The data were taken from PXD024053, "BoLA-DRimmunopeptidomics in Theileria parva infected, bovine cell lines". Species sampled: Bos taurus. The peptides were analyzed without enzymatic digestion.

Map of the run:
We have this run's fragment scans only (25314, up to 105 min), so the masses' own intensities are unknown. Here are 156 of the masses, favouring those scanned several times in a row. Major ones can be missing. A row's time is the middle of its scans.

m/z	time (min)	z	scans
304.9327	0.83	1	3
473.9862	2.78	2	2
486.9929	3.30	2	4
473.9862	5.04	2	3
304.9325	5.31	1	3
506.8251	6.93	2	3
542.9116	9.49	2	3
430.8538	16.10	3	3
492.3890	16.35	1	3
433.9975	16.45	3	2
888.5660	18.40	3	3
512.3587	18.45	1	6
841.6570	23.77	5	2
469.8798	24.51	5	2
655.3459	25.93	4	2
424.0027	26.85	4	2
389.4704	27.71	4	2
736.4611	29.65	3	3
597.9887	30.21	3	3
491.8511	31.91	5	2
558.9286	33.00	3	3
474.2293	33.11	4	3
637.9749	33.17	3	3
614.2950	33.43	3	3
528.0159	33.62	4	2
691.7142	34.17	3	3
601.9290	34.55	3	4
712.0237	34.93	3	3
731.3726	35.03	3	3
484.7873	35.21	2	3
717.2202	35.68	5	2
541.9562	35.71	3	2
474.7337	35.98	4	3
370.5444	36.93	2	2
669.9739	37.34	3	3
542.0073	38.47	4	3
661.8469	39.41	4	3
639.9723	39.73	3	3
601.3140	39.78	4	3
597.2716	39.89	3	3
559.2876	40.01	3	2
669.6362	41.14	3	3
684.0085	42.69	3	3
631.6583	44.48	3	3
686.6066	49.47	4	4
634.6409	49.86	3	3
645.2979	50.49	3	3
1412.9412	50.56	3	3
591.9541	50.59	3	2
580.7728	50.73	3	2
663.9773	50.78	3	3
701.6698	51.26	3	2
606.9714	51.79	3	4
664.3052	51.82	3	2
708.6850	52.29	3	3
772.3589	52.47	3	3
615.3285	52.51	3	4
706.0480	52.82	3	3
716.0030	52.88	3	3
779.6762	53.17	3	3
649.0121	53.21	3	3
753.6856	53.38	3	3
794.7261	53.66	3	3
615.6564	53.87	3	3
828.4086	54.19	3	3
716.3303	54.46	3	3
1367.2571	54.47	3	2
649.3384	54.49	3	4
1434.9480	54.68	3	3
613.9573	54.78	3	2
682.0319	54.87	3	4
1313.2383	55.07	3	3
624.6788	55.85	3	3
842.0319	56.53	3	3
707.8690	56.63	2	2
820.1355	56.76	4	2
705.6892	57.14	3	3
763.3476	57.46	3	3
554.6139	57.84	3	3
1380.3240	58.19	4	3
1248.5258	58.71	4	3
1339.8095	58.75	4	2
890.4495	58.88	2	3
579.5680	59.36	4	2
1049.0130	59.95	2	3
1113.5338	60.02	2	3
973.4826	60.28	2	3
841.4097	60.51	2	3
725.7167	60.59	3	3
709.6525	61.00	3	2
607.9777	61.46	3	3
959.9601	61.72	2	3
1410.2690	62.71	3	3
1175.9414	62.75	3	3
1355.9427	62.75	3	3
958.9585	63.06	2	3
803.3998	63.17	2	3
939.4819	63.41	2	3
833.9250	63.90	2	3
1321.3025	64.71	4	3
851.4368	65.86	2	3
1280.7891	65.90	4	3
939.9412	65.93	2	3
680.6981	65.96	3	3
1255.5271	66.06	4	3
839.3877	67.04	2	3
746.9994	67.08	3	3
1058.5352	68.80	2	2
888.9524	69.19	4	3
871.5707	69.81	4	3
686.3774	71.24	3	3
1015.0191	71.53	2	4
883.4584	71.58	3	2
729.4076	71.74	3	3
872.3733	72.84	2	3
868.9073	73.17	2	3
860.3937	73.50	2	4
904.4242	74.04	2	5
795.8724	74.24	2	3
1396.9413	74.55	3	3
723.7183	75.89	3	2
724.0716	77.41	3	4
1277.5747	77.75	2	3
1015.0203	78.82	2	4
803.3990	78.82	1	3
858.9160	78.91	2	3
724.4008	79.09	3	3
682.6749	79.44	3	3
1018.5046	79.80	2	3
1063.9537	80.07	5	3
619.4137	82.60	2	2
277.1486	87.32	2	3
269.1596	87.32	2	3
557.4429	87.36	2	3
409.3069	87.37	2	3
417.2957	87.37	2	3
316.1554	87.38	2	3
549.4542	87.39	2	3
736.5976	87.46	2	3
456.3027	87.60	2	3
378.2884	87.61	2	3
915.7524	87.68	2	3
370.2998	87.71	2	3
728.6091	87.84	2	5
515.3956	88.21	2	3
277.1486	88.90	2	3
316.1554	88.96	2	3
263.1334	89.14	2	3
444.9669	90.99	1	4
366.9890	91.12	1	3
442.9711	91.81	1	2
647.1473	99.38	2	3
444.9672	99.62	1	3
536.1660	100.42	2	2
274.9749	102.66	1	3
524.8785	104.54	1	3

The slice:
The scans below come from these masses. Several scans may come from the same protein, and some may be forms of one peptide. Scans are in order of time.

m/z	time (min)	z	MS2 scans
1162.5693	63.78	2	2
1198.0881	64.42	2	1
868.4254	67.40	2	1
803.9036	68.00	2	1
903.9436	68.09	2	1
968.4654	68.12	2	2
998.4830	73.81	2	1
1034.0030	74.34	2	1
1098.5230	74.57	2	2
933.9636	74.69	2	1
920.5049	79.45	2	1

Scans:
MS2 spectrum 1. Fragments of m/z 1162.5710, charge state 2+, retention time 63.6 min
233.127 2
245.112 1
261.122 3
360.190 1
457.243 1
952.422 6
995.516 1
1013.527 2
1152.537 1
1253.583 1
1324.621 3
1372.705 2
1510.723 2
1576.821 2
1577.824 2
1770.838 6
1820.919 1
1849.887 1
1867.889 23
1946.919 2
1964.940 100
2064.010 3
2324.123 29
Interpretation: YPVPPPYSVATSLPTYDEAEK, fairly high
Annotation:
* 952.422 = y8
* 1152.537 = y10
* 1253.583 = y11
* 1324.621 = y12
* 1510.723 = y14
* 1770.838 = y16
* 1867.889 = y17
* 1964.940 = y18
* 2064.010 = y19
* 261.122 = b2
* 360.190 = b3
* 457.243 = b4
* 1372.705 = b13
* 1849.887 = y17-H2O
* 1946.919 = y18-H2O
* 233.127 = a2
* 2324.123 = p

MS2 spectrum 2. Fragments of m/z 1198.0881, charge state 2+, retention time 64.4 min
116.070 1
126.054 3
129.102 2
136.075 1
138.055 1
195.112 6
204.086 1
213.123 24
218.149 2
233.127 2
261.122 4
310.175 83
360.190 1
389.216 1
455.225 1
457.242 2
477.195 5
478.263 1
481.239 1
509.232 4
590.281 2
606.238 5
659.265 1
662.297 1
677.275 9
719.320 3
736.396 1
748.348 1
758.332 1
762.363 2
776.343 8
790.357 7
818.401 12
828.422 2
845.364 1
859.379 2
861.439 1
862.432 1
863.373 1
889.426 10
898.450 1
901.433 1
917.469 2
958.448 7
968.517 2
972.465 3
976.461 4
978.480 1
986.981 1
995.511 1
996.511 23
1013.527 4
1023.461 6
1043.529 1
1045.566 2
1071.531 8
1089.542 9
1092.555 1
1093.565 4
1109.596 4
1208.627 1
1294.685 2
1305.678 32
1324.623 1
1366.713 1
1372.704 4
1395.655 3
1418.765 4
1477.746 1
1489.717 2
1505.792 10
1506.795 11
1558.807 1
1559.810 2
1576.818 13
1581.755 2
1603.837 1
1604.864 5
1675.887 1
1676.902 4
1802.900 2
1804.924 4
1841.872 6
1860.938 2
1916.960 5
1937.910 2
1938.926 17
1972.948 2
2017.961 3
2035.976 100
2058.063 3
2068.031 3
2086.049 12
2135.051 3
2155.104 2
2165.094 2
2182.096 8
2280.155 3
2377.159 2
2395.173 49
Against scan 1, this peptide measures about 71.03 Da heavier. The peaks in common include scan 1's b2, b3, b4 and b13. Shifted by that mass: that scan's y8 to 1023.461 (y9 here), y11 to 1324.623 (y12 here), y12 to 1395.655 (y13 here), y14 to 1581.755 (y15 here), y16 to 1841.872 (y17 here).
Interpretation: YPVPPPYSVATSLPTYDEAEKA, high
Annotation:
* 218.149 = y2
* 662.297 = y6
* 1023.461 = y9
* 1324.623 = y12
* 1395.655 = y13
* 1581.755 = y15
* 1841.872 = y17
* 1938.926 = y18
* 2035.976 = y19
* 2135.051 = y20
* 261.122 = b2
* 360.190 = b3
* 457.242 = b4
* 901.433 = b8
* 1372.704 = b13
* 2017.961 = y19-H2O
* 233.127 = a2
* 2395.173 = p
* 455.225 = int. PPPY
* 477.195 = int. PTYD
* 606.238 = int. PTYDE
* 677.275 = int. PTYDEA
* 136.075 = immonium Y
Probably co-isolated: LPSYEEAVSLPYKVPEGGPAPPP, 2+, precursor 1197.62. Ions: y1 116.070, y2 213.123, y3 310.175, y5 478.263, b5 590.281, b6 719.320, b7 790.357, y9 818.401, b8 889.426, y10 917.469, b9 976.461, y11 1045.566, b10 1089.542, y12 1208.627, y13 1305.678, y14 1418.765, b13 1477.746, y15 1505.792, b14 1576.818, y16 1604.864, y17 1675.887, b18 1916.960, b21 2182.096

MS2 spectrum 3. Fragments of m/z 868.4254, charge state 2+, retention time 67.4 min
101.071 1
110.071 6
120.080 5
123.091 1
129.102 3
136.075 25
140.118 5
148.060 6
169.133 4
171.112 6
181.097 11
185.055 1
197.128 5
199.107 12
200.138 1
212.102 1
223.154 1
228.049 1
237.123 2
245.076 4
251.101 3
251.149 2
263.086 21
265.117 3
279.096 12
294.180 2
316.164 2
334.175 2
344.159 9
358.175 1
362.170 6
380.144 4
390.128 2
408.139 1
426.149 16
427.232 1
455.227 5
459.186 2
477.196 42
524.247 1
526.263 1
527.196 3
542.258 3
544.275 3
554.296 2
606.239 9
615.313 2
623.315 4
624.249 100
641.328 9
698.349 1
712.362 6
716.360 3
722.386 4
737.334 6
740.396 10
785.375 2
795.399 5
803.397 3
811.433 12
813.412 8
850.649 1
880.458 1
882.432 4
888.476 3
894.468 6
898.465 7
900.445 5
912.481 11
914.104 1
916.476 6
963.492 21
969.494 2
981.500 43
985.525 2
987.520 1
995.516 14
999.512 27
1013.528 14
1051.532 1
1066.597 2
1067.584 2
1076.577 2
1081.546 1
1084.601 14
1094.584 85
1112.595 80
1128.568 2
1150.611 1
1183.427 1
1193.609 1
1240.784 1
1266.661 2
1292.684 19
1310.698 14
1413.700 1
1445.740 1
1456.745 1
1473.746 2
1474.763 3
Interpretation: VPPPYSVATSLPTYDE, high
Annotation:
* 148.060 = y1
* 263.086 = y2
* 426.149 = y3
* 527.196 = y4
* 624.249 = y5
* 737.334 = y6
* 197.128 = b2
* 294.180 = b3
* 554.296 = b5
* 641.328 = b6
* 740.396 = b7
* 811.433 = b8
* 912.481 = b9
* 999.512 = b10
* 1112.595 = b11
* 1310.698 = b13
* 1473.746 = b14
* 245.076 = y2-H2O
* 408.139 = y3-H2O
* 606.239 = y5-H2O
* 623.315 = b6-H2O
* 722.386 = b7-H2O
* 894.468 = b9-H2O
* 981.500 = b10-H2O
* 1094.584 = b11-H2O
* 1292.684 = b13-H2O
* 169.133 = a2
* 1084.601 = a11
* 171.112 = int. VA
* 181.097 = int. PT-H2O
* 199.107 = int. PT
* 237.123 = int. TY-CO
* 251.101 = int. YS
* 265.117 = int. TY
* 279.096 = int. YD
* 344.159 = int. PTY-H2O
* 358.175 = int. PPY
* 362.170 = int. PTY
* 380.144 = int. TYD
* 455.227 = int. PPPY
* 477.196 = int. PTYD
* 542.258 = int. PPPYS
* 544.275 = int. PPYSV
* 615.313 = int. PPYSVA
* 136.075 = immonium Y

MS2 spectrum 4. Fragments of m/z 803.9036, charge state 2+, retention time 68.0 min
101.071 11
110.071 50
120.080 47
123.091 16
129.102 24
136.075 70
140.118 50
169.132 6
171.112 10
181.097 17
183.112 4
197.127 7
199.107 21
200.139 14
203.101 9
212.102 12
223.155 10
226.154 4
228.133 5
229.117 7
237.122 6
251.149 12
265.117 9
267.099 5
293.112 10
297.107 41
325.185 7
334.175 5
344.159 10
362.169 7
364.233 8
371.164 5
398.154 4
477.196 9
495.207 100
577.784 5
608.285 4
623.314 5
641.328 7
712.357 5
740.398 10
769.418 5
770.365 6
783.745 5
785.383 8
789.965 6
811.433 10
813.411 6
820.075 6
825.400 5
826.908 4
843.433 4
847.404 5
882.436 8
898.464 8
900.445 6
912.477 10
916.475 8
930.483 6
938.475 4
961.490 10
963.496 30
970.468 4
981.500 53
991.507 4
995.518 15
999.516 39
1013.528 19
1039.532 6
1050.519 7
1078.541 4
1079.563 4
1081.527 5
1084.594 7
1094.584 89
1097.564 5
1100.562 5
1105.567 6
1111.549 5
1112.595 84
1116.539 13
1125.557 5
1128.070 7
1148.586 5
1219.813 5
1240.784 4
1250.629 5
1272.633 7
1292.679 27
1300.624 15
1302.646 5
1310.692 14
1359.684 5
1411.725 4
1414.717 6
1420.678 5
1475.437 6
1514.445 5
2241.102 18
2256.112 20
Relative to scan 3, this peptide measures about 129.04 Da lighter. The peaks in common include scan 3's b2, b6, b7, b8, b9, b10, b11 and b13. Moved by the same mass: that scan's y3 to 297.107 (y2 here), y4 to 398.154 (y3 here), y5 to 495.207 (y4 here), y6 to 608.285 (y5 here).
Interpretation: VPPPYSVATSLPTYD, high
Annotation:
* 297.107 = y2
* 398.154 = y3
* 495.207 = y4
* 608.285 = y5
* 197.127 = b2
* 641.328 = b6
* 740.398 = b7
* 811.433 = b8
* 912.477 = b9
* 999.516 = b10
* 1112.595 = b11
* 1310.692 = b13
* 477.196 = y4-H2O
* 623.314 = b6-H2O
* 981.500 = b10-H2O
* 1094.584 = b11-H2O
* 1292.679 = b13-H2O
* 169.132 = a2
* 1084.594 = a11
* 171.112 = int. VA
* 181.097 = int. PT-H2O
* 199.107 = int. PT
* 237.122 = int. TY-CO
* 265.117 = int. TY
* 344.159 = int. PTY-H2O
* 362.169 = int. PTY
* 136.075 = immonium Y

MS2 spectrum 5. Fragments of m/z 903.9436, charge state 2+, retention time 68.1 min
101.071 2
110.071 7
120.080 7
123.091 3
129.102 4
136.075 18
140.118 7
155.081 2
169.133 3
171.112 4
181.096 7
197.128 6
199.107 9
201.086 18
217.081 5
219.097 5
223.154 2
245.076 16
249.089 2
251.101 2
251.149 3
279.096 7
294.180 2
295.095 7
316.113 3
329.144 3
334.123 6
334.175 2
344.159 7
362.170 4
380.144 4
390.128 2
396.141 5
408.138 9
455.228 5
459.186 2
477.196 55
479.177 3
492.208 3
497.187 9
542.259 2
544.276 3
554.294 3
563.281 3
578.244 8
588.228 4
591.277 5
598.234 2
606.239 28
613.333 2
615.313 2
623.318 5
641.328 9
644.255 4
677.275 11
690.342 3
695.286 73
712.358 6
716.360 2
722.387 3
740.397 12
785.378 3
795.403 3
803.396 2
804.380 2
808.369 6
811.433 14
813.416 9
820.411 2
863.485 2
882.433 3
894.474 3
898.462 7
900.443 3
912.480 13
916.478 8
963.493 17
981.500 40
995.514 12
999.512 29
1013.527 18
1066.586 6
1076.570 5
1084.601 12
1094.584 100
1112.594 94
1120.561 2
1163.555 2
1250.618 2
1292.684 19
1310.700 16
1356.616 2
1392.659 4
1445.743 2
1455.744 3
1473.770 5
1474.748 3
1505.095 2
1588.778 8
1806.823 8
Relative to scan 3, this peptide measures about 71.04 Da heavier. Recurring here: scan 3's b6, b7, b8, b9, b10, b11, b13 and b14. Shifted by that mass: that scan's y1 to 219.097 (y2 here), y2 to 334.123 (y3 here), y3 to 497.187 (y4 here), y4 to 598.234 (y5 here), y5 to 695.286 (y6 here).
Interpretation: VPPPYSVATSLPTYDEA, high
Annotation:
* 219.097 = y2
* 334.123 = y3
* 497.187 = y4
* 598.234 = y5
* 695.286 = y6
* 808.369 = y7
* 197.128 = b2
* 294.180 = b3
* 554.294 = b5
* 641.328 = b6
* 740.397 = b7
* 811.433 = b8
* 912.480 = b9
* 999.512 = b10
* 1112.594 = b11
* 1310.700 = b13
* 1473.770 = b14
* 1588.778 = b15
* 201.086 = y2-H2O
* 316.113 = y3-H2O
* 479.177 = y4-H2O
* 677.275 = y6-H2O
* 623.318 = b6-H2O
* 722.387 = b7-H2O
* 894.474 = b9-H2O
* 981.500 = b10-H2O
* 1094.584 = b11-H2O
* 1292.684 = b13-H2O
* 1455.744 = b14-H2O
* 169.133 = a2
* 613.333 = a6
* 1084.601 = a11
* 171.112 = int. VA
* 181.096 = int. PT-H2O
* 199.107 = int. PT
* 217.081 = int. DE-CO
* 245.076 = int. DE
* 251.101 = int. YS
* 279.096 = int. YD
* 344.159 = int. PTY-H2O
* 362.170 = int. PTY
* 380.144 = int. TYD
* 390.128 = int. YDE-H2O
* 408.138 = int. YDE
* 455.228 = int. PPPY
* 477.196 = int. PTYD
* 542.259 = int. PPPYS
* 544.276 = int. PPYSV
* 606.239 = int. PTYDE
* 615.313 = int. PPYSVA
* 136.075 = immonium Y
Probably co-isolated: AGAEYVVESTGVFTTM[Oxidation]E, 2+, precursor 903.91. Ions: y2 295.095, b4 329.144, y3 396.141, b5 492.208, b6 591.277, y5 644.255, b7 690.342, b12 1163.555

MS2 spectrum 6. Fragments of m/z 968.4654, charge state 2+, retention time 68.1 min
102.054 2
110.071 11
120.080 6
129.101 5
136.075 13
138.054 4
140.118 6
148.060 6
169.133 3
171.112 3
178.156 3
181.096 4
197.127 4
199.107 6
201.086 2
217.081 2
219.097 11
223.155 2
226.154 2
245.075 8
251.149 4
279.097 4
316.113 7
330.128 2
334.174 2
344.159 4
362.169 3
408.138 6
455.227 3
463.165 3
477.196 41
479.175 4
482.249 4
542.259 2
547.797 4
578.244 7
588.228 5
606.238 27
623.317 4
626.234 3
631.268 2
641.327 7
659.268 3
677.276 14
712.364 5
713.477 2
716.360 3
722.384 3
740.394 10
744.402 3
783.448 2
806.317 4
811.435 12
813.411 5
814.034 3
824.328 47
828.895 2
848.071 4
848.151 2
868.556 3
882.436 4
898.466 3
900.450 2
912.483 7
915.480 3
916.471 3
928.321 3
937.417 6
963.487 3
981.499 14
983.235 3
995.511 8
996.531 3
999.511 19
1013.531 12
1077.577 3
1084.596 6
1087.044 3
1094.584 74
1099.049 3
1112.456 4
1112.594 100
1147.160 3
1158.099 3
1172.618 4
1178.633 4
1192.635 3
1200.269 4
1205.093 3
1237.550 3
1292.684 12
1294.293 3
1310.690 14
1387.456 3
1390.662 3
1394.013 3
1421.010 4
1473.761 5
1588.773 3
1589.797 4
Compared with scan 5, this peptide measures about 129.04 Da heavier. Recurring here: scan 5's b7, b8, b9, b10, b11, b13, b14 and b15. Moved by the same mass: that scan's y3 to 463.165 (y4 here), y4 to 626.234 (y5 here), y6 to 824.328 (y7 here), y7 to 937.417 (y8 here).
Interpretation: VPPPYSVATSLPTYDEAE, high
Annotation:
* 148.060 = y1
* 219.097 = y2
* 463.165 = y4
* 626.234 = y5
* 824.328 = y7
* 937.417 = y8
* 197.127 = b2
* 641.327 = b6
* 740.394 = b7
* 811.435 = b8
* 912.483 = b9
* 999.511 = b10
* 1112.594 = b11
* 1310.690 = b13
* 1473.761 = b14
* 1588.773 = b15
* 201.086 = y2-H2O
* 330.128 = y3-H2O
* 806.317 = y7-H2O
* 623.317 = b6-H2O
* 722.384 = b7-H2O
* 981.499 = b10-H2O
* 1094.584 = b11-H2O
* 1292.684 = b13-H2O
* 169.133 = a2
* 1084.596 = a11
* 171.112 = int. VA
* 181.096 = int. PT-H2O
* 199.107 = int. PT
* 217.081 = int. DE-CO
* 245.075 = int. DE
* 279.097 = int. YD
* 316.113 = int. DEA
* 344.159 = int. PTY-H2O
* 362.169 = int. PTY
* 408.138 = int. YDE
* 455.227 = int. PPPY
* 477.196 = int. PTYD
* 479.175 = int. YDEA
* 542.259 = int. PPPYS
* 606.238 = int. PTYDE
* 677.276 = int. PTYDEA
* 102.054 = immonium E
* 136.075 = immonium Y

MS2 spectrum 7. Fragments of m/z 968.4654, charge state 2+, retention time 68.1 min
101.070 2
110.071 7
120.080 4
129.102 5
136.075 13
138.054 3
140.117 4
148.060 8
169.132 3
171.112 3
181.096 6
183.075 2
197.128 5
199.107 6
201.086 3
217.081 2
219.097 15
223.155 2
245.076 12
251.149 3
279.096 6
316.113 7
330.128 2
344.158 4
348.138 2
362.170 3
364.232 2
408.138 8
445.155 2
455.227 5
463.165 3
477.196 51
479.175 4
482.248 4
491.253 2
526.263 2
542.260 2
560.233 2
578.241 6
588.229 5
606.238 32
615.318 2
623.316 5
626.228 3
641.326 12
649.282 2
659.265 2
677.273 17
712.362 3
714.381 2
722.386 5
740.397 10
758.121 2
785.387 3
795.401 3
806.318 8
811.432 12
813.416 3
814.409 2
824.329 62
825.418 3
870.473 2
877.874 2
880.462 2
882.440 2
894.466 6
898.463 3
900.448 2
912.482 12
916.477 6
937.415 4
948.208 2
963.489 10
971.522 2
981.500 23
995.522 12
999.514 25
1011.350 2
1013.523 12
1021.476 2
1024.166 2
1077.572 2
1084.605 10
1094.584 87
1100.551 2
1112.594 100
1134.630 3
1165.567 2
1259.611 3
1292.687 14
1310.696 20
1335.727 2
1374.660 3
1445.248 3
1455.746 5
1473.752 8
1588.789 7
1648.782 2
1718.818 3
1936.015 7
Same precursor as scan 6 and at about the same time. The peaks in common include that scan's b14, b15, y1, y2, y4, y5, y7 and y8.
Interpretation: VPPPYSVATSLPTYDEAE, high
Annotation:
* 148.060 = y1
* 219.097 = y2
* 348.138 = y3
* 463.165 = y4
* 626.228 = y5
* 824.329 = y7
* 937.415 = y8
* 197.128 = b2
* 641.326 = b6
* 740.397 = b7
* 811.432 = b8
* 912.482 = b9
* 999.514 = b10
* 1112.594 = b11
* 1310.696 = b13
* 1473.752 = b14
* 1588.789 = b15
* 201.086 = y2-H2O
* 330.128 = y3-H2O
* 445.155 = y4-H2O
* 806.318 = y7-H2O
* 623.316 = b6-H2O
* 722.386 = b7-H2O
* 894.466 = b9-H2O
* 981.500 = b10-H2O
* 1094.584 = b11-H2O
* 1292.687 = b13-H2O
* 1455.746 = b14-H2O
* 169.132 = a2
* 971.522 = a10
* 1084.605 = a11
* 171.112 = int. VA
* 181.096 = int. PT-H2O
* 199.107 = int. PT
* 217.081 = int. DE-CO
* 245.076 = int. DE
* 279.096 = int. YD
* 316.113 = int. DEA
* 344.158 = int. PTY-H2O
* 362.170 = int. PTY
* 408.138 = int. YDE
* 455.227 = int. PPPY
* 477.196 = int. PTYD
* 479.175 = int. YDEA
* 542.260 = int. PPPYS
* 606.238 = int. PTYDE
* 677.273 = int. PTYDEA
* 136.075 = immonium Y

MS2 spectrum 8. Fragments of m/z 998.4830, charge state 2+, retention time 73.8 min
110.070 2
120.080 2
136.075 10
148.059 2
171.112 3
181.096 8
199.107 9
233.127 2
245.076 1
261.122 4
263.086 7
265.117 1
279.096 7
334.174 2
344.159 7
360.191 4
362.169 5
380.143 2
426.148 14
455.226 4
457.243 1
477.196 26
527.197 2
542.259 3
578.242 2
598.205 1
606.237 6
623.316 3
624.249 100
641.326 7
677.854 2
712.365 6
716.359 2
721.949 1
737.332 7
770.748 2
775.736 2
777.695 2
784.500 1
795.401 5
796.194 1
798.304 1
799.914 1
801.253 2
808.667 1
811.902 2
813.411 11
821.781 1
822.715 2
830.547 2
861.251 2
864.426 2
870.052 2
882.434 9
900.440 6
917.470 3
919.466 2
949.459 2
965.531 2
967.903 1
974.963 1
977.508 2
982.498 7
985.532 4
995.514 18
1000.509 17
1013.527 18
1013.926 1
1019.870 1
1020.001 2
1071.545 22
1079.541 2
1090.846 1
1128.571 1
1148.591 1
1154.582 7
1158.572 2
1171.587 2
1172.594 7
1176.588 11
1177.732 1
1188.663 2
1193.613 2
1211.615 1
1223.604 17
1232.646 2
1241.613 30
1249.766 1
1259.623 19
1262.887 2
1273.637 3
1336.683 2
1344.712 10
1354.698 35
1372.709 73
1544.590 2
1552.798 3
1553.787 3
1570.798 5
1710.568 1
Relative to scan 3, this peptide measures about 260.12 Da heavier. Recurring here: that scan's y1, y2, y3, y4, y5 and y6. Shifted by that mass: scan 3's b2 to 457.243 (b4 here), b7 to 1000.509 (b9 here), b8 to 1071.545 (b10 here), b9 to 1172.594 (b11 here), b10 to 1259.623 (b12 here).
Interpretation: YPVPPPYSVATSLPTYDE, high
Annotation:
* 148.059 = y1
* 263.086 = y2
* 426.148 = y3
* 527.197 = y4
* 624.249 = y5
* 737.332 = y6
* 261.122 = b2
* 360.191 = b3
* 457.243 = b4
* 1000.509 = b9
* 1071.545 = b10
* 1172.594 = b11
* 1259.623 = b12
* 1372.709 = b13
* 1570.798 = b15
* 245.076 = y2-H2O
* 606.237 = y5-H2O
* 982.498 = b9-H2O
* 1154.582 = b11-H2O
* 1241.613 = b12-H2O
* 1354.698 = b13-H2O
* 1552.798 = b15-H2O
* 233.127 = a2
* 1344.712 = a13
* 171.112 = int. VA
* 181.096 = int. PT-H2O
* 199.107 = int. PT
* 265.117 = int. TY
* 279.096 = int. YD
* 344.159 = int. PTY-H2O
* 362.169 = int. PTY
* 380.143 = int. TYD
* 455.226 = int. PPPY
* 477.196 = int. PTYD
* 542.259 = int. PPPYS
* 641.326 = int. PPPYSV
* 136.075 = immonium Y

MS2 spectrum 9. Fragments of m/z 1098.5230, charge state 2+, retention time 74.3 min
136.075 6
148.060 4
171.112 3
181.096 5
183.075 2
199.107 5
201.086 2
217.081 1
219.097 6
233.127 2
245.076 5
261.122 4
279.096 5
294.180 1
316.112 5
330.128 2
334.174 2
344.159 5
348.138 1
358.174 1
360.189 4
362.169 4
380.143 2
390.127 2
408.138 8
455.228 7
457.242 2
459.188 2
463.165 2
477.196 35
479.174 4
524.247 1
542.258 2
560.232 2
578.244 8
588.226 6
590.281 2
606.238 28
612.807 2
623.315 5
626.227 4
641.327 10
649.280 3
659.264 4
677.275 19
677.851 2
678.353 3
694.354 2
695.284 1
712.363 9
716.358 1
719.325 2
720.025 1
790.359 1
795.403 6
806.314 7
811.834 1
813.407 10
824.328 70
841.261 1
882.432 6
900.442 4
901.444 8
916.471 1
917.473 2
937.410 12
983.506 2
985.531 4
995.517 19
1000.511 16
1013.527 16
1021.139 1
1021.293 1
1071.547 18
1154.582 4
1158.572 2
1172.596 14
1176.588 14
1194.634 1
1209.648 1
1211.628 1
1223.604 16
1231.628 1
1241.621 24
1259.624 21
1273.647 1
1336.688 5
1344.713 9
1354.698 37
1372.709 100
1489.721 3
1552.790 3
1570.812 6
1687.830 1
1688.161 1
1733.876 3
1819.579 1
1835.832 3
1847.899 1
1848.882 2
Relative to scan 1, this peptide measures about 128.10 Da lighter. Recurring here: scan 1's b2, b3, b4 and b13. Moved by the same mass: scan 1's y8 to 824.328 (y7 here).
Interpretation: YPVPPPYSVATSLPTYDEAE, high
Annotation:
* 148.060 = y1
* 219.097 = y2
* 348.138 = y3
* 463.165 = y4
* 626.227 = y5
* 824.328 = y7
* 937.410 = y8
* 261.122 = b2
* 360.189 = b3
* 457.242 = b4
* 901.444 = b8
* 1000.511 = b9
* 1071.547 = b10
* 1172.596 = b11
* 1259.624 = b12
* 1372.709 = b13
* 1570.812 = b15
* 1733.876 = b16
* 1848.882 = b17
* 201.086 = y2-H2O
* 330.128 = y3-H2O
* 806.314 = y7-H2O
* 1154.582 = b11-H2O
* 1241.621 = b12-H2O
* 1354.698 = b13-H2O
* 1552.790 = b15-H2O
* 233.127 = a2
* 1231.628 = a12
* 1344.713 = a13
* 171.112 = int. VA
* 181.096 = int. PT-H2O
* 199.107 = int. PT
* 217.081 = int. DE-CO
* 245.076 = int. DE
* 279.096 = int. YD
* 294.180 = int. PVP
* 316.112 = int. DEA
* 344.159 = int. PTY-H2O
* 358.174 = int. PPY
* 362.169 = int. PTY
* 380.143 = int. TYD
* 390.127 = int. YDE-H2O
* 408.138 = int. YDE
* 455.228 = int. PPPY
* 477.196 = int. PTYD
* 479.174 = int. YDEA
* 542.258 = int. PPPYS
* 606.238 = int. PTYDE
* 641.327 = int. PPPYSV
* 677.275 = int. PTYDEA
* 136.075 = immonium Y

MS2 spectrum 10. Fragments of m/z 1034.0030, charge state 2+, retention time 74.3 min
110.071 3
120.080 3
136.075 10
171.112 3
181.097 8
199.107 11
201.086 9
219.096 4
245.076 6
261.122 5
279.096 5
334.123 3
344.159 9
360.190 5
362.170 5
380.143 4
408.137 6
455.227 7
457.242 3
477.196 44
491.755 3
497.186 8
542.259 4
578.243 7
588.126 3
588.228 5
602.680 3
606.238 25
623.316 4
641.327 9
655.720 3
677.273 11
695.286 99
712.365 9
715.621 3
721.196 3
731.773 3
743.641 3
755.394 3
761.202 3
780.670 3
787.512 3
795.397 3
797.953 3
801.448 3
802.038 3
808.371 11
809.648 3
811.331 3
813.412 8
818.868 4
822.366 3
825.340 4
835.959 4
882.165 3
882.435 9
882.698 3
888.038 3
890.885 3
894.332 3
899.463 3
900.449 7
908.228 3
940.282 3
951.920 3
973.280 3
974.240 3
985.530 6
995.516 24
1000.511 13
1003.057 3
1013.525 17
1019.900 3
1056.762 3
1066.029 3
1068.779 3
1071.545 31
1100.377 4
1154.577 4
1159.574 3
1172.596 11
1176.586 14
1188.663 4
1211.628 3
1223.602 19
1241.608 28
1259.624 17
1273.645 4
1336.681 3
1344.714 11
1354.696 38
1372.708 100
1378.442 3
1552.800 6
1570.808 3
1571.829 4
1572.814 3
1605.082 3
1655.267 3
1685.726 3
Against scan 8, the neutral mass is about 71.04 Da heavier. Shared peaks include that scan's b3, b4, b9, b10, b11, b12, b13 and b15. Shifted by that mass: scan 8's y1 to 219.096 (y2 here), y2 to 334.123 (y3 here), y3 to 497.186 (y4 here), y5 to 695.286 (y6 here), y6 to 808.371 (y7 here).
Interpretation: YPVPPPYSVATSLPTYDEA, high
Annotation:
* 219.096 = y2
* 334.123 = y3
* 497.186 = y4
* 695.286 = y6
* 808.371 = y7
* 261.122 = b2
* 360.190 = b3
* 457.242 = b4
* 1000.511 = b9
* 1071.545 = b10
* 1172.596 = b11
* 1259.624 = b12
* 1372.708 = b13
* 1570.808 = b15
* 201.086 = y2-H2O
* 677.273 = y6-H2O
* 1154.577 = b11-H2O
* 1241.608 = b12-H2O
* 1354.696 = b13-H2O
* 1552.800 = b15-H2O
* 1344.714 = a13
* 171.112 = int. VA
* 181.097 = int. PT-H2O
* 199.107 = int. PT
* 245.076 = int. DE
* 279.096 = int. YD
* 344.159 = int. PTY-H2O
* 362.170 = int. PTY
* 380.143 = int. TYD
* 408.137 = int. YDE
* 455.227 = int. PPPY
* 477.196 = int. PTYD
* 542.259 = int. PPPYS
* 606.238 = int. PTYDE
* 641.327 = int. PPPYSV
* 136.075 = immonium Y

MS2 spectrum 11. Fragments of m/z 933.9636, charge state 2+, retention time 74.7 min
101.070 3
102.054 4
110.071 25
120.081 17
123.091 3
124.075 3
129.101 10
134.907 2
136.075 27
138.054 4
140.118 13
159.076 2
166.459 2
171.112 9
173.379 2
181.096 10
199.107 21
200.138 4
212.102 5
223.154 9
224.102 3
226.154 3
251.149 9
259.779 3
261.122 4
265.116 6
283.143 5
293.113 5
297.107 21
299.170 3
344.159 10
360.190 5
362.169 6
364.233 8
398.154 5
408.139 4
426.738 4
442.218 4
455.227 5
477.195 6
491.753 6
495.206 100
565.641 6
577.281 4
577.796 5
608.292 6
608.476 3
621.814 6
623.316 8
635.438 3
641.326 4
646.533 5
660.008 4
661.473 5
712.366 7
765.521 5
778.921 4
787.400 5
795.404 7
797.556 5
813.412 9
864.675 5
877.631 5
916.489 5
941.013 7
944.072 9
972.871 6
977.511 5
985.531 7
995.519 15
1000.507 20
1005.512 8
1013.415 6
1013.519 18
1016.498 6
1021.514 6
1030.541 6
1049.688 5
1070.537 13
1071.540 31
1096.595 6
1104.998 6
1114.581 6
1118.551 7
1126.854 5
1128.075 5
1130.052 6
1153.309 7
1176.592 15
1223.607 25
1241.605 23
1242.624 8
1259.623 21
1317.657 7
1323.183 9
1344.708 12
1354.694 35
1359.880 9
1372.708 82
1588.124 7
Compared with scan 8, the neutral mass is about 129.04 Da lighter. Shared peaks include scan 8's b2, b3, b9, b10, b12 and b13. Shifted by that mass: scan 8's y3 to 297.107 (y2 here), y4 to 398.154 (y3 here), y5 to 495.206 (y4 here), y6 to 608.292 (y5 here).
Interpretation: YPVPPPYSVATSLPTYD, high
Annotation:
* 297.107 = y2
* 398.154 = y3
* 495.206 = y4
* 608.292 = y5
* 261.122 = b2
* 360.190 = b3
* 1000.507 = b9
* 1071.540 = b10
* 1259.623 = b12
* 1372.708 = b13
* 477.195 = y4-H2O
* 1241.605 = b12-H2O
* 1354.694 = b13-H2O
* 1344.708 = a13
* 344.159 = int. PTY-H2O
* 362.169 = int. PTY
* 455.227 = int. PPPY
* 641.326 = int. PPPYSV
* 136.075 = immonium Y

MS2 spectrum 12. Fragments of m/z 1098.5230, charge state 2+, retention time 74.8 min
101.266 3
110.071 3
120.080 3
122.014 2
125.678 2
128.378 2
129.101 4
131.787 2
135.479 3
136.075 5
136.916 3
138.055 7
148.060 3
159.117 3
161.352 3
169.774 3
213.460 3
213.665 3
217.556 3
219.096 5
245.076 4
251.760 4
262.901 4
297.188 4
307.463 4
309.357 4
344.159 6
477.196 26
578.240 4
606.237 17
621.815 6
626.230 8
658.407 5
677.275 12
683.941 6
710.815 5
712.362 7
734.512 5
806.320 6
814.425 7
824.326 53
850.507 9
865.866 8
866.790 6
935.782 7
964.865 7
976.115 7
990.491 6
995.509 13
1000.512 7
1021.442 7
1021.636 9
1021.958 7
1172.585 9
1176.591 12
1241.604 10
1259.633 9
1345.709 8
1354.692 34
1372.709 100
Same precursor as scan 9. The peaks in common include that scan's b9, b11, b12, b13, y1, y2, y5 and y7.
Interpretation: YPVPPPYSVATSLPTYDEAE, fairly high
Annotation:
* 148.060 = y1
* 219.096 = y2
* 626.230 = y5
* 824.326 = y7
* 814.425 = b7
* 1000.512 = b9
* 1172.585 = b11
* 1259.633 = b12
* 1372.709 = b13
* 806.320 = y7-H2O
* 1241.604 = b12-H2O
* 1354.692 = b13-H2O
* 245.076 = int. DE
* 477.196 = int. PTYD
* 606.237 = int. PTYDE
* 677.275 = int. PTYDEA
* 136.075 = immonium Y

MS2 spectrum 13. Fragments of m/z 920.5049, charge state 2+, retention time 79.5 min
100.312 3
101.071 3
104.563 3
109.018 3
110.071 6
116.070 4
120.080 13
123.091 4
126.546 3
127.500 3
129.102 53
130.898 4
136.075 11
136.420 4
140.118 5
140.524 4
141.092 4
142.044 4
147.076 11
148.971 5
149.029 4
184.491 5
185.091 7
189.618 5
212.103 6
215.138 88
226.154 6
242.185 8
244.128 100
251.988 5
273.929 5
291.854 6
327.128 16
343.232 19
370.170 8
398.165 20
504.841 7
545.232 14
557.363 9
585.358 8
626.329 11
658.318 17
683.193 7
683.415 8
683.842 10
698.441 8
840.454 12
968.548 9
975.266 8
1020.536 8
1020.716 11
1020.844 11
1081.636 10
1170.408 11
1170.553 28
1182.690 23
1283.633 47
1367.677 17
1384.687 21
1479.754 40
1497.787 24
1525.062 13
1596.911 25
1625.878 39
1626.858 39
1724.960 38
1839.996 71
Interpretation: DPNAFLFDHLLTLKPV, high
Annotation:
* 215.138 = y2
* 343.232 = y3
* 557.363 = y5
* 1182.690 = y10
* 1724.960 = y15
* 327.128 = b3
* 398.165 = b4
* 545.232 = b5
* 658.318 = b6
* 1170.553 = b10
* 1283.633 = b11
* 1384.687 = b12
* 1625.878 = b14
* 683.842 = b12-H2O++
* 1479.754 = b13-H2O
* 185.091 = a2
* 370.170 = a4
* 1839.996 = p
* 212.103 = int. PN
* 226.154 = int. KP
* 242.185 = int. LK
* 110.071 = immonium H
* 120.080 = immonium F

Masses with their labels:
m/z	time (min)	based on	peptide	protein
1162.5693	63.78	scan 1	YPVPPPYSVATSLPTYDEAEK	NDFIP2
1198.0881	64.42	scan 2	YPVPPPYSVATSLPTYDEAEKA	NDFIP2
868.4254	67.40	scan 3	VPPPYSVATSLPTYDE	NDFIP2
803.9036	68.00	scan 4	VPPPYSVATSLPTYD	NDFIP2
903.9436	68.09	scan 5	VPPPYSVATSLPTYDEA	NDFIP2
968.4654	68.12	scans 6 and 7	VPPPYSVATSLPTYDEAE	NDFIP2
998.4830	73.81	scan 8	YPVPPPYSVATSLPTYDE	NDFIP2
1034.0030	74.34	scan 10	YPVPPPYSVATSLPTYDEA	NDFIP2
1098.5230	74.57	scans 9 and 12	YPVPPPYSVATSLPTYDEAE	NDFIP2
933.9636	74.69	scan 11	YPVPPPYSVATSLPTYD	NDFIP2
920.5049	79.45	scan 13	DPNAFLFDHLLTLKPV	EIF3M

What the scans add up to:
- Scans 1, 2, 3, 4, 5, 6, 7, 8, 9, 10, 11 and 12: 10 peptides of Nedd4 family interacting protein 2 (NDFIP2, F1ML71). These scans cover residues 204-225 of its 369 residues.